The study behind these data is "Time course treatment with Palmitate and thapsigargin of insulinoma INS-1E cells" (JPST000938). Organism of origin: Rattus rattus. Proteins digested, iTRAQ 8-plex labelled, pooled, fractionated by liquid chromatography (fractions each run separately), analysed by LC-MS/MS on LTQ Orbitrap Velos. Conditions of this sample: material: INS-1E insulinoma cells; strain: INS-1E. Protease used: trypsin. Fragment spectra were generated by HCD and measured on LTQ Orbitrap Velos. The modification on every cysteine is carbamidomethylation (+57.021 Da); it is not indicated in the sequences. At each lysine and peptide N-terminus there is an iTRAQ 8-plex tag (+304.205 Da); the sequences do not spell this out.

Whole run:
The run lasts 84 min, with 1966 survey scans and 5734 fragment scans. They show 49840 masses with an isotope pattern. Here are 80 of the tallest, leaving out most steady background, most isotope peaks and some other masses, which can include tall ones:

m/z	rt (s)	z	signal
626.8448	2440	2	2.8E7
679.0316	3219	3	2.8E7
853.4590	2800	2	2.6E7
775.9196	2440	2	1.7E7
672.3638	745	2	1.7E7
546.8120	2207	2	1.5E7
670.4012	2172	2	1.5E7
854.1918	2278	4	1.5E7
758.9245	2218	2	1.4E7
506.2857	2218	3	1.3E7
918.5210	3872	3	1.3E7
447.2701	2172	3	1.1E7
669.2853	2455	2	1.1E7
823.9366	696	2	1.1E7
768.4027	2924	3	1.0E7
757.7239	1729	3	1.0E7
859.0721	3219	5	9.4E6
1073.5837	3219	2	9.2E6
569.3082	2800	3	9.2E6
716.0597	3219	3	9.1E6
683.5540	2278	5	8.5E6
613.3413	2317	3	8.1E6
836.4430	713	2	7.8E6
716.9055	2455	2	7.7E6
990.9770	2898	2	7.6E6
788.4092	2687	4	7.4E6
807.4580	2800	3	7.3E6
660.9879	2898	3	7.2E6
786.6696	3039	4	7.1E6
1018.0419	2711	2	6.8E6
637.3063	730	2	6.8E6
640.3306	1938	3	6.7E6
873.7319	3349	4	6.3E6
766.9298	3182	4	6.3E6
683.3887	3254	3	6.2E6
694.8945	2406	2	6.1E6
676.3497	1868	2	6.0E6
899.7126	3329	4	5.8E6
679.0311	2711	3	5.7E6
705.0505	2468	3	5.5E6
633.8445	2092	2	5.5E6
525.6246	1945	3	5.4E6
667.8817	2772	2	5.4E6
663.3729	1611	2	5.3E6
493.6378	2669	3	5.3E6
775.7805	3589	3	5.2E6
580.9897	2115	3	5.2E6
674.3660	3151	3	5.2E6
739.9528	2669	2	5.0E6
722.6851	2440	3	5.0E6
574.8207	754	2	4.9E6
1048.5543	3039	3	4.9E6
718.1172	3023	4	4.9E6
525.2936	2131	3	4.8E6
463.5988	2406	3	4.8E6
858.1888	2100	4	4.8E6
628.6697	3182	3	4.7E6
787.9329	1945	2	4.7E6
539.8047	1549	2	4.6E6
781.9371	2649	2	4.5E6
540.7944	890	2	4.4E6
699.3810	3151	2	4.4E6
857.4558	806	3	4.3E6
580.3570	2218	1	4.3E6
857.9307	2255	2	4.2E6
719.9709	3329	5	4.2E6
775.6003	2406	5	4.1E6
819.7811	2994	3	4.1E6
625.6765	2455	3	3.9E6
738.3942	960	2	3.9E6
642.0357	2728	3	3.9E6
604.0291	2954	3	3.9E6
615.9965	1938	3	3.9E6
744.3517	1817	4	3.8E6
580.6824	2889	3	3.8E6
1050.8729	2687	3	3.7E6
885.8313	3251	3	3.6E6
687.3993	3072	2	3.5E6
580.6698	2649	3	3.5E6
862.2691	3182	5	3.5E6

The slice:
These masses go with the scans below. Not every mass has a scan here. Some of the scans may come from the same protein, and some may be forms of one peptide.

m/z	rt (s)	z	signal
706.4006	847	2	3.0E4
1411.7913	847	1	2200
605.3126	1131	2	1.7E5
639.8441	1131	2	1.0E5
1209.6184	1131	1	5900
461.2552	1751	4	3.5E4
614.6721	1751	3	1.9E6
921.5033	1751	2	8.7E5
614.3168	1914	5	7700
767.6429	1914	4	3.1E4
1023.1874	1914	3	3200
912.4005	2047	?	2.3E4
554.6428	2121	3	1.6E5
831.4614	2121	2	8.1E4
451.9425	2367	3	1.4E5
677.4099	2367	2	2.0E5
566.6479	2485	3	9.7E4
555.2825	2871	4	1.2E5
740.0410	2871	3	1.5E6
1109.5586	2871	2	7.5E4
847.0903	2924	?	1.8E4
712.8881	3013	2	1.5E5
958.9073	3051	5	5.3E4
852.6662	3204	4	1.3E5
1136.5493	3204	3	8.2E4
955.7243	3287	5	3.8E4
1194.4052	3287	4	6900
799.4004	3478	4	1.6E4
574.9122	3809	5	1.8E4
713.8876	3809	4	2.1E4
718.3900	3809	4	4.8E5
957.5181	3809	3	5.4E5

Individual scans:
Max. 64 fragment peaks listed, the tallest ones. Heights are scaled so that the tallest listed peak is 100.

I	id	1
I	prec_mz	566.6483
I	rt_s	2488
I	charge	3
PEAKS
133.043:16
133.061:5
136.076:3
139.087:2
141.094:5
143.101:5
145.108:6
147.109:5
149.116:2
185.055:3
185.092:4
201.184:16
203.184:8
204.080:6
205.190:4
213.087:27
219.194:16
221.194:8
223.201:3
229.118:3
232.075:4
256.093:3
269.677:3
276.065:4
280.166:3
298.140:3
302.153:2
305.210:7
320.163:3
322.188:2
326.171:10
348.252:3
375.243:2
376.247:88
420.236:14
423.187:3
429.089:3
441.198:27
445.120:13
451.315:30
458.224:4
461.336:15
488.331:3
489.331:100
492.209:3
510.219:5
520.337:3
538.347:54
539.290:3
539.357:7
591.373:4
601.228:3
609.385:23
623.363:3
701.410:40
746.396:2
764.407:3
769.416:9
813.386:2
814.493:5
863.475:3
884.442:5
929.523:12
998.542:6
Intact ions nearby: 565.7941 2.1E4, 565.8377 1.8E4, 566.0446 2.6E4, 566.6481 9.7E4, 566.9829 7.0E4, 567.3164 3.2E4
Annotated peaks: {"y1 +K": 451.32, "y2 +S": 538.35, "y2(2+)": 269.68, "y3 +A": 609.39, "y4 +C": 769.42, "y5 +D": 884.44, "b1 +A": 376.25, "b2 +I": 489.33, "b4 +PD": 701.41, "b5 +L": 814.49, "b6 +D": 929.52, "y2-H2O": 520.34, "y3-H2O": 591.37, "a1": 348.25, "a2": 461.34, "internal PD-CO": 185.09, "internal CA-CO": 204.08, "internal PD": 213.09, "internal DL": 229.12, "internal CA": 232.08, "internal DC": 276.07, "internal IPD": 326.17, "internal PDLD": 441.20, "internal PDLDC": 601.23, "imm C(cam)": 133.04, "whole tag": 305.21, "y2+i": 539.36}
Interpretation: AIPDLDCASK (almost certain)
From: SRC kinase signaling inhibitor 1 (Srcin1, Q9QXY2, Rattus norvegicus)

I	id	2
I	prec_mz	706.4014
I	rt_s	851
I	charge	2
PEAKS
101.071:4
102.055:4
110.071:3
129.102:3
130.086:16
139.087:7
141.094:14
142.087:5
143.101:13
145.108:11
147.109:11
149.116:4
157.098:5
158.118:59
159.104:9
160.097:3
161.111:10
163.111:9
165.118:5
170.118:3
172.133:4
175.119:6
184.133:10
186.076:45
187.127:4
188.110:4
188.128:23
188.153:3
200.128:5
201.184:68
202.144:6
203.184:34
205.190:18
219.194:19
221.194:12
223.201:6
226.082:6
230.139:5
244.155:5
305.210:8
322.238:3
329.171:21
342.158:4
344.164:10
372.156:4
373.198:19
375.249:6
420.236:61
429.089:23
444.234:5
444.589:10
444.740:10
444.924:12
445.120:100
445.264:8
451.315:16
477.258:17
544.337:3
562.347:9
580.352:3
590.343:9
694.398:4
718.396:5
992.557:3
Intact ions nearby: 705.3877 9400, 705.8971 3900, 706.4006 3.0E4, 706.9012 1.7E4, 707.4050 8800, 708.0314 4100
Annotated peaks: {"y1 +K": 451.32, "y2 +E": 580.35, "y3 +N": 694.40, "y6 +GLQ": 992.56, "b1 +D": 420.24, "b2 +G": 477.26, "b3 +L": 590.34, "b4 +Q": 718.40, "a3": 562.35, "imm Q": 101.07, "imm E": 102.06, "whole tag": 305.21}
Interpretation: DGLQNEK (highly likely)
From: Hydroxymethylglutaryl-CoA lyase, mitochondrial (Hmgcl, P97519, Rattus norvegicus) (or a close relative)

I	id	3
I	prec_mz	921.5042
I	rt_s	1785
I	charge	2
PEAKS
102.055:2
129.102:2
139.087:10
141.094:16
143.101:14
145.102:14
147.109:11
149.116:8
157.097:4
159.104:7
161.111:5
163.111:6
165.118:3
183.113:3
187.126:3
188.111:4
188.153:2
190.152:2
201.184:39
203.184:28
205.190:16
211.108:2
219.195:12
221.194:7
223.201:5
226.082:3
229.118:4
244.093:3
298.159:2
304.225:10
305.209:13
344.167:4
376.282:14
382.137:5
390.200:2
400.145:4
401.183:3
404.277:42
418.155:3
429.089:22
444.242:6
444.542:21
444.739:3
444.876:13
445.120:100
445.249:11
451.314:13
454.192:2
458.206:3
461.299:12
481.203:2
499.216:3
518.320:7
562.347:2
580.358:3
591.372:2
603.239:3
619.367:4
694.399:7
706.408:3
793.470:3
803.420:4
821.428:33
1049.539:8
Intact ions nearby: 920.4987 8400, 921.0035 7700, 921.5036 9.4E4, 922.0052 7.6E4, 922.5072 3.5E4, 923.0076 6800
Annotated peaks: {"y1 +K": 451.31, "y2 +E": 580.36, "y3 +N": 694.40, "y4 +V": 793.47, "b1 +V": 404.28, "b2 +G": 461.30, "b3 +G": 518.32, "b4 +T": 619.37, "b5 +S": 706.41, "b6 +D": 821.43, "b8 +VE": 1049.54, "y2-H2O": 562.35, "b6-H2O": 803.42, "a1": 376.28, "a4": 591.37, "imm E": 102.06, "whole tag": 305.21}
Interpretation: VGGTSDVEVNEK (almost certain)
From: 60 kDa heat shock protein, mitochondrial (Hspd1, P63039, Rattus norvegicus)

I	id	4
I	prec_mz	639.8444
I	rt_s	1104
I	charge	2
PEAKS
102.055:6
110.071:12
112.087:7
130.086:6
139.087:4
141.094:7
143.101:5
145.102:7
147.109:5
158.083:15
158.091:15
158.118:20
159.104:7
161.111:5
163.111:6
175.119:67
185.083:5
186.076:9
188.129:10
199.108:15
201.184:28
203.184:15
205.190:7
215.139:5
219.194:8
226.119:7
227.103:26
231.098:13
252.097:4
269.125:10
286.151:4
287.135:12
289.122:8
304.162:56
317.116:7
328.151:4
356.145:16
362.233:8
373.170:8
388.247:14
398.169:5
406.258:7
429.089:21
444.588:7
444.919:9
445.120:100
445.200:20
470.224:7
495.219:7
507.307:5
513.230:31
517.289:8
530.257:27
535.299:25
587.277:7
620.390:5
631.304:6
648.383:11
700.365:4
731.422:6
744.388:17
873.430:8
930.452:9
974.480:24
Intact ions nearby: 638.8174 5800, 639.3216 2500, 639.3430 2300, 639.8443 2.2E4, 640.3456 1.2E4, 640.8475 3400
Annotated peaks: {"y1 +R": 175.12, "y2 +E": 304.16, "y4 +PE": 530.26, "y5 +T": 631.30, "y6 +L": 744.39, "y7 +E": 873.43, "b1 +T": 406.26, "b2 +E": 535.30, "b3 +L": 648.38, "y1-NH3": 158.09, "y2-H2O": 286.15, "y2-NH3": 287.14, "y4-NH3": 513.23, "b2-H2O": 517.29, "b4-H2O": 731.42, "a2": 507.31, "a3": 620.39, "internal TPE": 328.15, "internal PEE": 356.15, "imm E": 102.06, "imm R-NH3": 112.09}
Interpretation: TELTPEER (almost certain)
From: Utrophin (Utrn, G3V7L1, Rattus norvegicus)

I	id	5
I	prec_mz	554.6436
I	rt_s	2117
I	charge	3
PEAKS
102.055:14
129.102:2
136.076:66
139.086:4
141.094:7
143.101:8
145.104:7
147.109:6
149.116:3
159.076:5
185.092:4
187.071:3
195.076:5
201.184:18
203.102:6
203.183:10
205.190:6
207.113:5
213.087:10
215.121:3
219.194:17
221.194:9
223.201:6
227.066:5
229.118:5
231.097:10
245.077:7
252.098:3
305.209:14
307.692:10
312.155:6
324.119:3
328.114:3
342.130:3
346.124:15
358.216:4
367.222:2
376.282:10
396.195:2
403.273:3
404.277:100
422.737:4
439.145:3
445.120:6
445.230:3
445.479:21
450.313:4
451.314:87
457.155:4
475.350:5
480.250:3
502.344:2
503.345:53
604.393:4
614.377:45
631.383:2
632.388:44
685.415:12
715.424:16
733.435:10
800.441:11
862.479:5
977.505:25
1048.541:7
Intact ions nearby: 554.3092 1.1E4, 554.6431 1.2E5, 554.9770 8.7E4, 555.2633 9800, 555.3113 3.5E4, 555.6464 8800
Annotated peaks: {"y1 +K": 451.31, "y2 +Y": 614.38, "y2(2+)": 307.69, "y3 +A": 685.42, "y4 +D": 800.44, "b1 +V": 404.28, "b2 +V": 503.35, "b3 +E": 632.39, "b4 +T": 733.44, "b5 +E": 862.48, "b6 +D": 977.51, "b7 +A": 1048.54, "b4-H2O": 715.42, "a1": 376.28, "a2": 475.35, "a3": 604.39, "internal DA-CO": 159.08, "internal DA": 187.07, "internal ET-CO": 203.10, "internal ET-H2O": 213.09, "internal ED-H2O": 227.07, "internal VE": 229.12, "internal ET": 231.10, "internal ED": 245.08, "internal TED-H2O": 328.11, "internal TED": 346.12, "imm E": 102.06, "imm Y": 136.08, "whole tag": 305.21}
Interpretation: VVETEDAYK (almost certain)
From: Ras-related protein Rab-35 (Rab35, Q5U316, Rattus norvegicus)

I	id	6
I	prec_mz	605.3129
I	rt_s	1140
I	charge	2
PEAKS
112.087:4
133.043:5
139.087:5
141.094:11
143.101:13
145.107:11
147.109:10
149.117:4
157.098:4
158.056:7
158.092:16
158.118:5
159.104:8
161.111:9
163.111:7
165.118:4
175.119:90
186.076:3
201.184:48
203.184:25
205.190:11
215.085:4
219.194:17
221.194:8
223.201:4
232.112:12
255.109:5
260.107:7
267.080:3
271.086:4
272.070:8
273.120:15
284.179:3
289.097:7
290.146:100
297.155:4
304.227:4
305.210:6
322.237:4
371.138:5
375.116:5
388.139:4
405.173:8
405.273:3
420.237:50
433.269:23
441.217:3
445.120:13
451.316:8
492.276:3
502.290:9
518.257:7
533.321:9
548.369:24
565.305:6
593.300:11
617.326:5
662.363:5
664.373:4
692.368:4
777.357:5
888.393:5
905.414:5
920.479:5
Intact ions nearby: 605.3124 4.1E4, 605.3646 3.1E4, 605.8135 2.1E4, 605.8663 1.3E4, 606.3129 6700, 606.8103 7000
Annotated peaks: {"y1 +R": 175.12, "y2 +D": 290.15, "y3 +D": 405.17, "y4 +I": 518.26, "y5 +V": 617.33, "y6 +C": 777.36, "b1 +Q": 433.27, "b2 +C": 593.30, "b3 +V": 692.37, "b5 +ID": 920.48, "y1-NH3": 158.09, "y2-NH3": 273.12, "a1": 405.27, "a2": 565.31, "a3": 664.37, "internal CV-CO": 232.11, "internal CV": 260.11, "imm R-NH3": 112.09, "imm C(cam)": 133.04, "whole tag": 305.21}
Interpretation: QCVIDDR (almost certain)
From: RCG40097 (Rras2, F7ESH4, Rattus norvegicus)

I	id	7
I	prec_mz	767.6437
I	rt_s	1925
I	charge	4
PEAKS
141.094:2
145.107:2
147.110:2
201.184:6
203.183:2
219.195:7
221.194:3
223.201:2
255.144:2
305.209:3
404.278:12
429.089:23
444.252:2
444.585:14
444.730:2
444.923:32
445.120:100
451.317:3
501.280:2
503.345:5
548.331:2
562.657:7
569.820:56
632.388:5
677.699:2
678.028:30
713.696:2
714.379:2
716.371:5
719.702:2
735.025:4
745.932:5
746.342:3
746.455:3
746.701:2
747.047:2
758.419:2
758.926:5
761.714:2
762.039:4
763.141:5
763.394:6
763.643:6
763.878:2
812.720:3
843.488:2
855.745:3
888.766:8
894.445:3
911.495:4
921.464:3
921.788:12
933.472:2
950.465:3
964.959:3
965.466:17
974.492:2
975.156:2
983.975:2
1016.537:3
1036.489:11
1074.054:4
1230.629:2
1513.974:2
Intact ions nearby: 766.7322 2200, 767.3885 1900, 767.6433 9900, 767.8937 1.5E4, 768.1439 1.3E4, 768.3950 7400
Annotated peaks: {"y4": 501.28, "y8": 911.50, "y10(2+) +AR": 569.82, "y12(2+) +KD": 843.49, "y12(3+)": 562.66, "y16(2+)": 1016.54, "y16(3+)": 678.03, "y17(2+) +D": 1074.05, "y17(3+)": 716.37, "y19(3+) +CE": 812.72, "y20(3+) +E": 855.75, "y21(3+) +V": 888.77, "b1 +V": 404.28, "b2 +V": 503.35, "b3 +E": 632.39, "b5 +CE": 921.46, "b6 +D": 1036.49, "b12(2+)": 965.47, "b14(3+) +AR": 719.70, "y2-NH3": 255.14, "p-H2O(4+)": 763.14, "p-NH3(4+)": 763.39, "internal DK": 548.33, "whole tag": 305.21, "p-NH3(4+)+i": 763.64}
Interpretation: VVECEDGSSDKDARPALETQPR (highly likely)
From: Family with sequence similarity 169, member A (Fam169a, A0A8I6G2A6, Rattus norvegicus)

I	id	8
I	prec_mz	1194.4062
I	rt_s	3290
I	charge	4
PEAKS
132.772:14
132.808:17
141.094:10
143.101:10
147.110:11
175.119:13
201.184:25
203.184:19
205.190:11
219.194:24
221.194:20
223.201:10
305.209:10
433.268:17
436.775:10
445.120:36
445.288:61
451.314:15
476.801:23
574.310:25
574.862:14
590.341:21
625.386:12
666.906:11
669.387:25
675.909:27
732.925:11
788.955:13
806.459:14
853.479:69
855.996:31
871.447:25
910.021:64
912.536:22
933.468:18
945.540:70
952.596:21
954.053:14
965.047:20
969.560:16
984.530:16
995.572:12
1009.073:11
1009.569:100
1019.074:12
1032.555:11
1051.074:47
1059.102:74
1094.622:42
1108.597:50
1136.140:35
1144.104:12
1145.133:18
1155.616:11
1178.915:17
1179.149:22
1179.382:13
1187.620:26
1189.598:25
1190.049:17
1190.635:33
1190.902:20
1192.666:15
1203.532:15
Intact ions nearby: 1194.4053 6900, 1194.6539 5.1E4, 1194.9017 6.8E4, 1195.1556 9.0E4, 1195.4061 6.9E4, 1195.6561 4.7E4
Annotated peaks: {"y1 +K": 451.31, "y3 +AM(ox)": 669.39, "y5 +SD": 871.45, "y6 +I": 984.53, "y12(2+)": 965.05, "y14(2+) +GD": 1051.07, "b1 +Q": 433.27, "b3 +SK": 952.60, "b3(2+)": 476.80, "b5(2+) +PV": 574.86, "b6(2+) +T": 625.39, "b7(2+) +T": 675.91, "b9(2+) +PE": 788.96, "b10(2+) +E": 853.48, "b11(2+) +I": 910.02, "b12(2+) +A": 945.54, "b13(2+) +Q": 1009.57, "b14(2+) +V": 1059.10, "b15(2+) +A": 1094.62, "b16(2+) +T": 1145.13, "y14-CH4SO(2+)": 1019.07, "b7-H2O(2+)": 666.91, "b16-H2O(2+)": 1136.14, "whole tag": 305.21}
Interpretation: QSKPVTTPEEIAQVATISANGDKDIGNIISDAM(ox)K (almost certain)
From: 60 kDa heat shock protein, mitochondrial (Hspd1, P63039, Rattus norvegicus)

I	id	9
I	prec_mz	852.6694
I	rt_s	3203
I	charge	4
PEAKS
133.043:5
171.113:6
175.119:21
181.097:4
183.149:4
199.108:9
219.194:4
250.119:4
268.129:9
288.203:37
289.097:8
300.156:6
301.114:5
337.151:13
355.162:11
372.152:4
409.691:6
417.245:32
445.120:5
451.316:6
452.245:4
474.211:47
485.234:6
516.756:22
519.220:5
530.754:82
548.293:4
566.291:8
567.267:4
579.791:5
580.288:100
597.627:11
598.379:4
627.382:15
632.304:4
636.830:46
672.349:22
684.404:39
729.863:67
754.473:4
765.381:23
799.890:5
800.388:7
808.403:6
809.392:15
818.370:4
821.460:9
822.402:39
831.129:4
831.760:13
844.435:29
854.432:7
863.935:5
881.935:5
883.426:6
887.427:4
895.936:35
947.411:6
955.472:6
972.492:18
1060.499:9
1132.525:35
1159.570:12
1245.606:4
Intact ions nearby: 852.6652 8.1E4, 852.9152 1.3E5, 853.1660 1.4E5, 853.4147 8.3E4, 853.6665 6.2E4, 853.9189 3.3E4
Annotated peaks: {"y1 +R": 175.12, "y2 +I": 288.20, "y3 +E": 417.25, "y5 +PI": 627.38, "y6 +G": 684.40, "y7 +C": 844.44, "y8 +Q": 972.49, "y9 +C": 1132.53, "y10 +I": 1245.61, "y14(2+)": 809.39, "b1 +M(ox)": 452.25, "b5": 818.37, "b5(2+)": 409.69, "b6 +E": 947.41, "b6(2+)": 474.21, "b7 +I": 1060.50, "b7(2+)": 530.75, "b8 +V": 1159.57, "b8(2+)": 580.29, "b9(2+) +L": 636.83, "b10(2+) +A": 672.35, "b11(2+) +D": 729.86, "b12(2+) +A": 765.38, "b13(2+) +N": 822.40, "b14(2+) +F": 895.94, "y8-NH3": 955.47, "b6-CH4SO": 883.43, "b14-NH3(2+)": 887.43, "internal PT-CO": 171.11, "internal PT-H2O": 181.10, "internal PT": 199.11, "internal CQ": 289.10, "internal LAD": 300.16, "internal DAN": 301.11, "internal ADAN": 372.15, "imm C(cam)": 133.04}
Interpretation: M(ox)GHGDEIVLADANFPTSSICQCGPIEIR (highly likely)
From: Fucose mutarotase (RGD1311186_predicted, A6HXF9, Rattus norvegicus)

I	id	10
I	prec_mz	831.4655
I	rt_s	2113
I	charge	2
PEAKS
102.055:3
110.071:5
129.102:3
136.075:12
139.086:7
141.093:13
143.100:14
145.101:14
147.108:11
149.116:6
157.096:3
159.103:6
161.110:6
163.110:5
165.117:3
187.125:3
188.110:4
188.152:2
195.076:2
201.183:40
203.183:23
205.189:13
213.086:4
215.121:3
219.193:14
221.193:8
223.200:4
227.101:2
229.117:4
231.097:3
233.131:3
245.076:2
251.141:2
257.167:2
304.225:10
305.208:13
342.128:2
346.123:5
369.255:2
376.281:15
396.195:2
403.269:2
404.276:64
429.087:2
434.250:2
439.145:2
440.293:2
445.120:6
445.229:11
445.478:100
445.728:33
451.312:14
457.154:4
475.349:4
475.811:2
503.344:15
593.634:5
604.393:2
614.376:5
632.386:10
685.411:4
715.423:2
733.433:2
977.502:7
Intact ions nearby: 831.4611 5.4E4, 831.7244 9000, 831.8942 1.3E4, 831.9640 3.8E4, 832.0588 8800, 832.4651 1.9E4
The same neutral mass as scan 5, in a different charge state and at about the same time. The peaks in common include scan 5's b1, b2, b3, b4, b6, y1, y2 and y3.
Annotated peaks: {"y1 +K": 451.31, "y2 +Y": 614.38, "y3 +A": 685.41, "b1 +V": 404.28, "b2 +V": 503.34, "b3 +E": 632.39, "b4 +T": 733.43, "b6 +ED": 977.50, "b4-H2O": 715.42, "a1": 376.28, "a2": 475.35, "a3": 604.39, "internal TED": 346.12, "imm E": 102.06, "imm Y": 136.08, "whole tag": 305.21}
Interpretation: VVETEDAYK (almost certain)
From: Ras-related protein Rab-35 (Rab35, Q5U316, Rattus norvegicus)

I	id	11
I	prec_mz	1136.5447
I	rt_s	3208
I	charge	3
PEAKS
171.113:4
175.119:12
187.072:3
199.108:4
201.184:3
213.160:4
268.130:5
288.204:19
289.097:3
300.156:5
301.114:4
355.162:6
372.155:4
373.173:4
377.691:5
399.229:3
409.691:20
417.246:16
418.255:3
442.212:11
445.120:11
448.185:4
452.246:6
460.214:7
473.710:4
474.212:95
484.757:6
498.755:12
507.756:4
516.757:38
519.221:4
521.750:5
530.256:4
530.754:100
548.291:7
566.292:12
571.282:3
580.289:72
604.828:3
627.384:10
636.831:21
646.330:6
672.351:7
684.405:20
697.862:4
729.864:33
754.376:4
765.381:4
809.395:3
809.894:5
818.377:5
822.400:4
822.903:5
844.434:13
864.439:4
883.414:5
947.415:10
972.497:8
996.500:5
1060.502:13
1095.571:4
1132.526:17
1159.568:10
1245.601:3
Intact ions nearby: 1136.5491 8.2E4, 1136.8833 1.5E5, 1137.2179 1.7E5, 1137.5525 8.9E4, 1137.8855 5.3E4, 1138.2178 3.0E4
The same neutral mass as scan 9, at another charge and at about the same time. Shared peaks include scan 9's y3, y5, y6, y7, y8, y9, y10 and y14(2+).
Annotated peaks: {"y1 +R": 175.12, "y2 +I": 288.20, "y3 +E": 417.25, "y5 +PI": 627.38, "y6 +G": 684.41, "y7 +C": 844.43, "y8 +Q": 972.50, "y9 +C": 1132.53, "y10 +I": 1245.60, "y14(2+)": 809.40, "b1 +M(ox)": 452.25, "b3 +GH": 646.33, "b5 +GD": 818.38, "b5(2+)": 409.69, "b6 +E": 947.42, "b6(2+)": 474.21, "b7 +I": 1060.50, "b7(2+)": 530.75, "b8 +V": 1159.57, "b8(2+)": 580.29, "b9(2+) +L": 636.83, "b10(2+) +A": 672.35, "b11(2+) +D": 729.86, "b12(2+) +A": 765.38, "b13(2+) +N": 822.40, "y3-H2O": 399.23, "b5-CH4SO": 754.38, "b6-CH4SO": 883.41, "b7-CH4SO": 996.50, "b7-H2O(2+)": 521.75, "b8-CH4SO": 1095.57, "b8-H2O(2+)": 571.28, "internal PT-CO": 171.11, "internal AD": 187.07, "internal PT": 199.11, "internal IV": 213.16, "internal CQ": 289.10, "internal LAD": 300.16, "internal DAN": 301.11, "internal ADAN": 372.16, "internal PTSS": 373.17, "internal DANF": 448.19, "internal NFPT": 460.21, "y3+i": 418.26, "y14(2+)+i": 809.89, "b13(2+)+i": 822.90}
Interpretation: M(ox)GHGDEIVLADANFPTSSICQCGPIEIR (almost certain)
From: Fucose mutarotase (RGD1311186_predicted, A6HXF9, Rattus norvegicus)

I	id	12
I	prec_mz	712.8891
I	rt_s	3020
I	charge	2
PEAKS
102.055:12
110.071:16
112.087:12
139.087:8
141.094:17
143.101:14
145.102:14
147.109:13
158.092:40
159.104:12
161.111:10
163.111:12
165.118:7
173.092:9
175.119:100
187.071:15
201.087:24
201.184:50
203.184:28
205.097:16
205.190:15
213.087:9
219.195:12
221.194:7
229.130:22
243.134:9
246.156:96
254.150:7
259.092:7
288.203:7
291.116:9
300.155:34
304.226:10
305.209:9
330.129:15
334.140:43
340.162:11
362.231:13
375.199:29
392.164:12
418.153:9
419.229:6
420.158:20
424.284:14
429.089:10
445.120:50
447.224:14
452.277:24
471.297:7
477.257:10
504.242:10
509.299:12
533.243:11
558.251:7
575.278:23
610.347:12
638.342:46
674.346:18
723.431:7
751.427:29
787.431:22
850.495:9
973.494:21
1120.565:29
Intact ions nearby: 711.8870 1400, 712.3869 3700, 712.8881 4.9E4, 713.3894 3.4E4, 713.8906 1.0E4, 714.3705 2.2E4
Annotated peaks: {"y1 +R": 175.12, "y2 +A": 246.16, "y3 +E": 375.20, "y4 +E": 504.24, "y5 +A": 575.28, "y6 +V": 674.35, "y7 +L": 787.43, "y9 +GE": 973.49, "b1 +F": 452.28, "b2 +G": 509.30, "b3 +E": 638.34, "b4 +L": 751.43, "b5 +V": 850.50, "y1-NH3": 158.09, "y2-NH3": 229.13, "y5-NH3": 558.25, "a1": 424.28, "a3": 610.35, "a4": 723.43, "internal AE-CO": 173.09, "internal GE": 187.07, "internal AE": 201.09, "internal EL": 243.13, "internal EE": 259.09, "internal GEL": 300.16, "internal AEE": 330.13, "imm E": 102.06, "imm R-NH3": 112.09, "whole tag": 305.21}
Interpretation: FGELVAEEAR (almost certain)
From: ATP-binding cassette sub-family D member 1 (Abcd1, D3ZHR2, Rattus norvegicus)

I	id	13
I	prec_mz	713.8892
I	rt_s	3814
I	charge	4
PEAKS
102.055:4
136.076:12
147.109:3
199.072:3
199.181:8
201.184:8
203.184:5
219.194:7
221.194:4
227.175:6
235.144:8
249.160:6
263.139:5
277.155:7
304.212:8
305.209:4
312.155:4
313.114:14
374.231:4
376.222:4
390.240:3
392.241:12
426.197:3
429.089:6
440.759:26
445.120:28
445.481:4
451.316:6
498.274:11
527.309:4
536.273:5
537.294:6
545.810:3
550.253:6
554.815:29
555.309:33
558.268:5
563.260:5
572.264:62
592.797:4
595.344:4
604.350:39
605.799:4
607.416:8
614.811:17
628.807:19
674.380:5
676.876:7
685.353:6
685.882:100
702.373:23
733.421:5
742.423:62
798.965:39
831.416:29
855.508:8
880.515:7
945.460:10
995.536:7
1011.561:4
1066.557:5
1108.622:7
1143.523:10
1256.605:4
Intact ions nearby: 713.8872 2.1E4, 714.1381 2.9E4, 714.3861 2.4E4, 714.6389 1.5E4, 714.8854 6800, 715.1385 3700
Annotated peaks: {"y1 +K": 451.32, "y2 +R": 607.42, "y2(2+)": 304.21, "y5 +SAD": 880.52, "y5(2+)": 440.76, "y6 +D": 995.54, "y6(2+)": 498.27, "y7 +I": 1108.62, "y7(2+)": 554.82, "y8(2+) +V": 604.35, "y9(2+) +Y": 685.88, "y10(2+) +I": 742.42, "y11(2+) +L": 798.97, "y12(2+) +I": 855.51, "y15(2+) +NT(-h2o)D": 1011.56, "b1 +S": 392.24, "b2 +Y": 555.31, "b3 +F": 702.37, "b4 +E": 831.42, "b5 +N": 945.46, "b7 +T(-h2o)D": 1143.52, "b8 +I": 1256.61, "y7-H2O(2+)": 545.81, "y8-H2O(2+)": 595.34, "y9-H2O(2+)": 676.88, "y10-H2O(2+)": 733.42, "b2-H2O": 537.29, "a2": 527.31, "a3": 674.38, "internal T(-h2o)D": 199.07, "internal IL-CO": 199.18, "internal IL": 227.18, "internal YV-CO": 235.14, "internal IY-CO": 249.16, "internal YV": 263.14, "internal IY": 277.16, "internal T(-h2o)DI": 312.16, "internal NT(-h2o)D": 313.11, "internal IYV": 376.22, "internal LIY": 390.24, "internal NT(-h2o)DI": 426.20, "imm E": 102.06, "imm Y": 136.08, "whole tag": 305.21}
Interpretation: SYFENT(-h2o)DILIYVIDSADRK (about even) or SYFENTD(-h2o)ILIYVIDSADRK (less likely)
These differ only in where the modification sits.
From: ADP-ribosylation factor-like protein 3 (Arl3, P37996, Rattus norvegicus)

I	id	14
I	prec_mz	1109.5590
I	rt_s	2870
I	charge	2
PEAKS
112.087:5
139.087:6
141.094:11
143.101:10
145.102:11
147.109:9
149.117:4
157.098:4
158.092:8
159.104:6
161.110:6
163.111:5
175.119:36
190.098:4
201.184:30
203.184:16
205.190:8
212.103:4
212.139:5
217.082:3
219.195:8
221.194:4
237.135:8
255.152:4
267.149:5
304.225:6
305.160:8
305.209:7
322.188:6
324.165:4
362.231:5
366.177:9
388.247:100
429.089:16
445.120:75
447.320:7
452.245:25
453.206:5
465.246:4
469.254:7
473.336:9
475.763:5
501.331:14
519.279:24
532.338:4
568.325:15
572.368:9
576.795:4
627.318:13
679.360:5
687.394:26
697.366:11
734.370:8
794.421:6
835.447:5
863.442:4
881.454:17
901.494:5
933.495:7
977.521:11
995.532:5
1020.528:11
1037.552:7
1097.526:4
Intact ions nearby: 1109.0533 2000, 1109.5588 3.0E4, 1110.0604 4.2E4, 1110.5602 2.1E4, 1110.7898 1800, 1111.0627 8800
Annotated peaks: {"y1 +R": 175.12, "y2 +F": 322.19, "y3 +F": 469.25, "y4 +V": 568.33, "y5 +E": 697.37, "y8 +SPR": 1037.55, "y8(2+)": 519.28, "y9(2+) +D": 576.80, "y10(2+) +T": 627.32, "y12(2+) +VD": 734.37, "b1 +M(ox)": 452.25, "y1-NH3": 158.09, "y2-NH3": 305.16, "y5-H2O": 679.36, "y7-NH3": 933.50, "y8-NH3": 1020.53, "b2-CH4SO": 501.33, "b3-CH4SO": 572.37, "b4-CH4SO": 687.39, "b6-CH4SO": 901.49, "imm R-NH3": 112.09, "whole tag": 305.21}
Interpretation: M(ox)IADVDTDSPREVFFR (almost certain)
From: Apoptosis regulator BAX (rCG_54570, A6JB36, Rattus norvegicus)

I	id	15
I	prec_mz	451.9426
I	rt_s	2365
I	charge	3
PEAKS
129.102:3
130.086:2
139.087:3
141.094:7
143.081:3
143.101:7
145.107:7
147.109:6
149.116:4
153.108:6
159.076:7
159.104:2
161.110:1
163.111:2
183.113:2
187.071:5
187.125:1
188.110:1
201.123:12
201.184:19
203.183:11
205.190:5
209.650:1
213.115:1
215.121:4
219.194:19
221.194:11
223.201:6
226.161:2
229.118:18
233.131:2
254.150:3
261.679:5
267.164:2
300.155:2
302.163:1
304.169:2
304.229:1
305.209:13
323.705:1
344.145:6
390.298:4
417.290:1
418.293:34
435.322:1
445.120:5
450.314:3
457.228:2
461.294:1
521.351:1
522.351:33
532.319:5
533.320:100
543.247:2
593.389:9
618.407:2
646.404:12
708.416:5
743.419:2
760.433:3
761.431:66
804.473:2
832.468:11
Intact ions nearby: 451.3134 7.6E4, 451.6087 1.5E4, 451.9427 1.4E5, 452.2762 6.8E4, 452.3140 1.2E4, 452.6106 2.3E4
Annotated peaks: {"y1(2+) +K": 226.16, "y2 +A": 522.35, "y2(2+)": 261.68, "y3 +A": 593.39, "y4 +D": 708.42, "b1 +L": 418.29, "b2 +D": 533.32, "b3 +L": 646.40, "b4 +D": 761.43, "b5 +A": 832.47, "y5-NH3": 804.47, "b4-H2O": 743.42, "a1": 390.30, "a3": 618.41, "internal AA": 143.08, "internal DA-CO": 159.08, "internal DA": 187.07, "internal DL-CO": 201.12, "internal DL": 229.12, "internal LDA": 300.16, "internal DLD": 344.15, "whole tag": 305.21}
Interpretation: LDLDAAK (almost certain)
From: Endophilin-B1 (Sh3glb1, Q6AYE2, Rattus norvegicus)

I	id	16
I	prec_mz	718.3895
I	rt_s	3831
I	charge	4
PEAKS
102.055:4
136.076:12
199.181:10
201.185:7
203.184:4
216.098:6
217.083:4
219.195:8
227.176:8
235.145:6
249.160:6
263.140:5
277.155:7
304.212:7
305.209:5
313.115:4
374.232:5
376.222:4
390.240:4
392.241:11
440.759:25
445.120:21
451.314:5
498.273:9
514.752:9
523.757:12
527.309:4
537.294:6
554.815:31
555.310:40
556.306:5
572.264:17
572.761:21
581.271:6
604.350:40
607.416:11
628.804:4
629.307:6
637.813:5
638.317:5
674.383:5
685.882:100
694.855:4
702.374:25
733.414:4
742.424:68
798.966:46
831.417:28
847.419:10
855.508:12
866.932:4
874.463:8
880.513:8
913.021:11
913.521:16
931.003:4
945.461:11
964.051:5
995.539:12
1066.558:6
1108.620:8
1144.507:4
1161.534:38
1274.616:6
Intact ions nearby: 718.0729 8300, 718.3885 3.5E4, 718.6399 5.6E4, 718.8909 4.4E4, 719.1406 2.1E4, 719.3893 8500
Annotated peaks: {"y1 +K": 451.31, "y2 +R": 607.42, "y2(2+)": 304.21, "y5 +SAD": 880.51, "y5(2+)": 440.76, "y6 +D": 995.54, "y6(2+)": 498.27, "y7 +I": 1108.62, "y7(2+)": 554.82, "y8(2+) +V": 604.35, "y9(2+) +Y": 685.88, "y10(2+) +I": 742.42, "y11(2+) +L": 798.97, "y12(2+) +I": 855.51, "y13(2+) +D": 913.02, "b1 +S": 392.24, "b2 +Y": 555.31, "b3 +F": 702.37, "b4 +E": 831.42, "b5 +N": 945.46, "b7 +TD": 1161.53, "b8 +I": 1274.62, "y10-H2O(2+)": 733.41, "b2-H2O": 537.29, "b7-NH3": 1144.51, "a2": 527.31, "a3": 674.38, "internal IL-CO": 199.18, "internal NT": 216.10, "internal TD": 217.08, "internal IL": 227.18, "internal YV-CO": 235.15, "internal IY-CO": 249.16, "internal YV": 263.14, "internal IY": 277.16, "internal IYV": 376.22, "internal LIY": 390.24, "imm E": 102.06, "imm Y": 136.08, "whole tag": 305.21, "b2+i": 556.31, "y13(2+)+i": 913.52}
Interpretation: SYFENTDILIYVIDSADRK (almost certain)
From: ADP-ribosylation factor-like protein 3 (Arl3, P37996, Rattus norvegicus)

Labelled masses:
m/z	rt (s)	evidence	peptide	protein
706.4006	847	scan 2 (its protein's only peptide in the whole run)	DGLQNEK	Hmgcl (or a close relative) (rests on one peptide)
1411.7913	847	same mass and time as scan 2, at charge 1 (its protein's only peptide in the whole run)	DGLQNEK	Hmgcl (or a close relative) (rests on one peptide)
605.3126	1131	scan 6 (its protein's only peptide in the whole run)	QCVIDDR	Rras2 (rests on one peptide)
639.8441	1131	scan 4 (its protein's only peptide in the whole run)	TELTPEER	Utrn (rests on one peptide)
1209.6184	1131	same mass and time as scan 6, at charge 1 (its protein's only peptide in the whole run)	QCVIDDR	Rras2 (rests on one peptide)
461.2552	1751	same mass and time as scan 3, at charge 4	VGGTSDVEVNEK	Hspd1
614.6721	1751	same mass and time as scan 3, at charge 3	VGGTSDVEVNEK	Hspd1
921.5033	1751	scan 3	VGGTSDVEVNEK	Hspd1
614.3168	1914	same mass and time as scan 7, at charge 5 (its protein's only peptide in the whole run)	VVECEDGSSDKDARPALETQPR	Fam169a (rests on one peptide)
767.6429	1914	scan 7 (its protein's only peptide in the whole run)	VVECEDGSSDKDARPALETQPR	Fam169a (rests on one peptide)
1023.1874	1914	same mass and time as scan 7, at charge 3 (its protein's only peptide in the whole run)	VVECEDGSSDKDARPALETQPR	Fam169a (rests on one peptide)
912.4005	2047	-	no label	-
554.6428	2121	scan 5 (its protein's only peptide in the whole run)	VVETEDAYK	Rab35 (rests on one peptide)
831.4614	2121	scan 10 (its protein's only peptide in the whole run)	VVETEDAYK	Rab35 (rests on one peptide)
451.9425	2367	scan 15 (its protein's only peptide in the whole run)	LDLDAAK	Sh3glb1 (rests on one peptide)
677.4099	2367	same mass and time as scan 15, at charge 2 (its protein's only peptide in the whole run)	LDLDAAK	Sh3glb1 (rests on one peptide)
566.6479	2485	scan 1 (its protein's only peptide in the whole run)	AIPDLDCASK	Srcin1 (rests on one peptide)
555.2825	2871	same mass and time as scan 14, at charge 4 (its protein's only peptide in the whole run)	M(ox)IADVDTDSPREVFFR	Apoptosis regulator BAX (A6JB36) (rests on one peptide)
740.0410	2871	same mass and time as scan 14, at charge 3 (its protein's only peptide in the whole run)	M(ox)IADVDTDSPREVFFR	Apoptosis regulator BAX (A6JB36) (rests on one peptide)
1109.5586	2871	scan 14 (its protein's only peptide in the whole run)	M(ox)IADVDTDSPREVFFR	Apoptosis regulator BAX (A6JB36) (rests on one peptide)
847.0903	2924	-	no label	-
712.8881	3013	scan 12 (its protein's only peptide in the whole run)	FGELVAEEAR	Abcd1 (rests on one peptide)
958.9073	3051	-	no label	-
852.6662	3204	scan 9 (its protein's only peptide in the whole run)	M(ox)GHGDEIVLADANFPTSSICQCGPIEIR	Fucose mutarotase (A6HXF9) (rests on one peptide)
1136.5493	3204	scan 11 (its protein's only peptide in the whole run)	M(ox)GHGDEIVLADANFPTSSICQCGPIEIR	Fucose mutarotase (A6HXF9) (rests on one peptide)
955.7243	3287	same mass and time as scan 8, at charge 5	QSKPVTTPEEIAQVATISANGDKDIGNIISDAM(ox)K	Hspd1
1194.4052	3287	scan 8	QSKPVTTPEEIAQVATISANGDKDIGNIISDAM(ox)K	Hspd1
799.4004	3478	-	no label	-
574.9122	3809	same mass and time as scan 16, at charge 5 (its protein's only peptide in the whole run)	SYFENTDILIYVIDSADRK	Arl3 (rests on one peptide)
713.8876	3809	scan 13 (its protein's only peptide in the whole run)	SYFENT(-h2o)DILIYVIDSADRK (site uncertain)	Arl3 (rests on one peptide)
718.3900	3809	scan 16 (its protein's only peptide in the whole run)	SYFENTDILIYVIDSADRK	Arl3 (rests on one peptide)
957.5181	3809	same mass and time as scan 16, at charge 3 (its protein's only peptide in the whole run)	SYFENTDILIYVIDSADRK	Arl3 (rests on one peptide)

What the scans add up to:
- Scans 3 and 8: 2 peptides of 60 kDa heat shock protein, mitochondrial (Hspd1, P63039, Rattus norvegicus). These scans cover residues 158-191 and 406-417 of its 573 residues.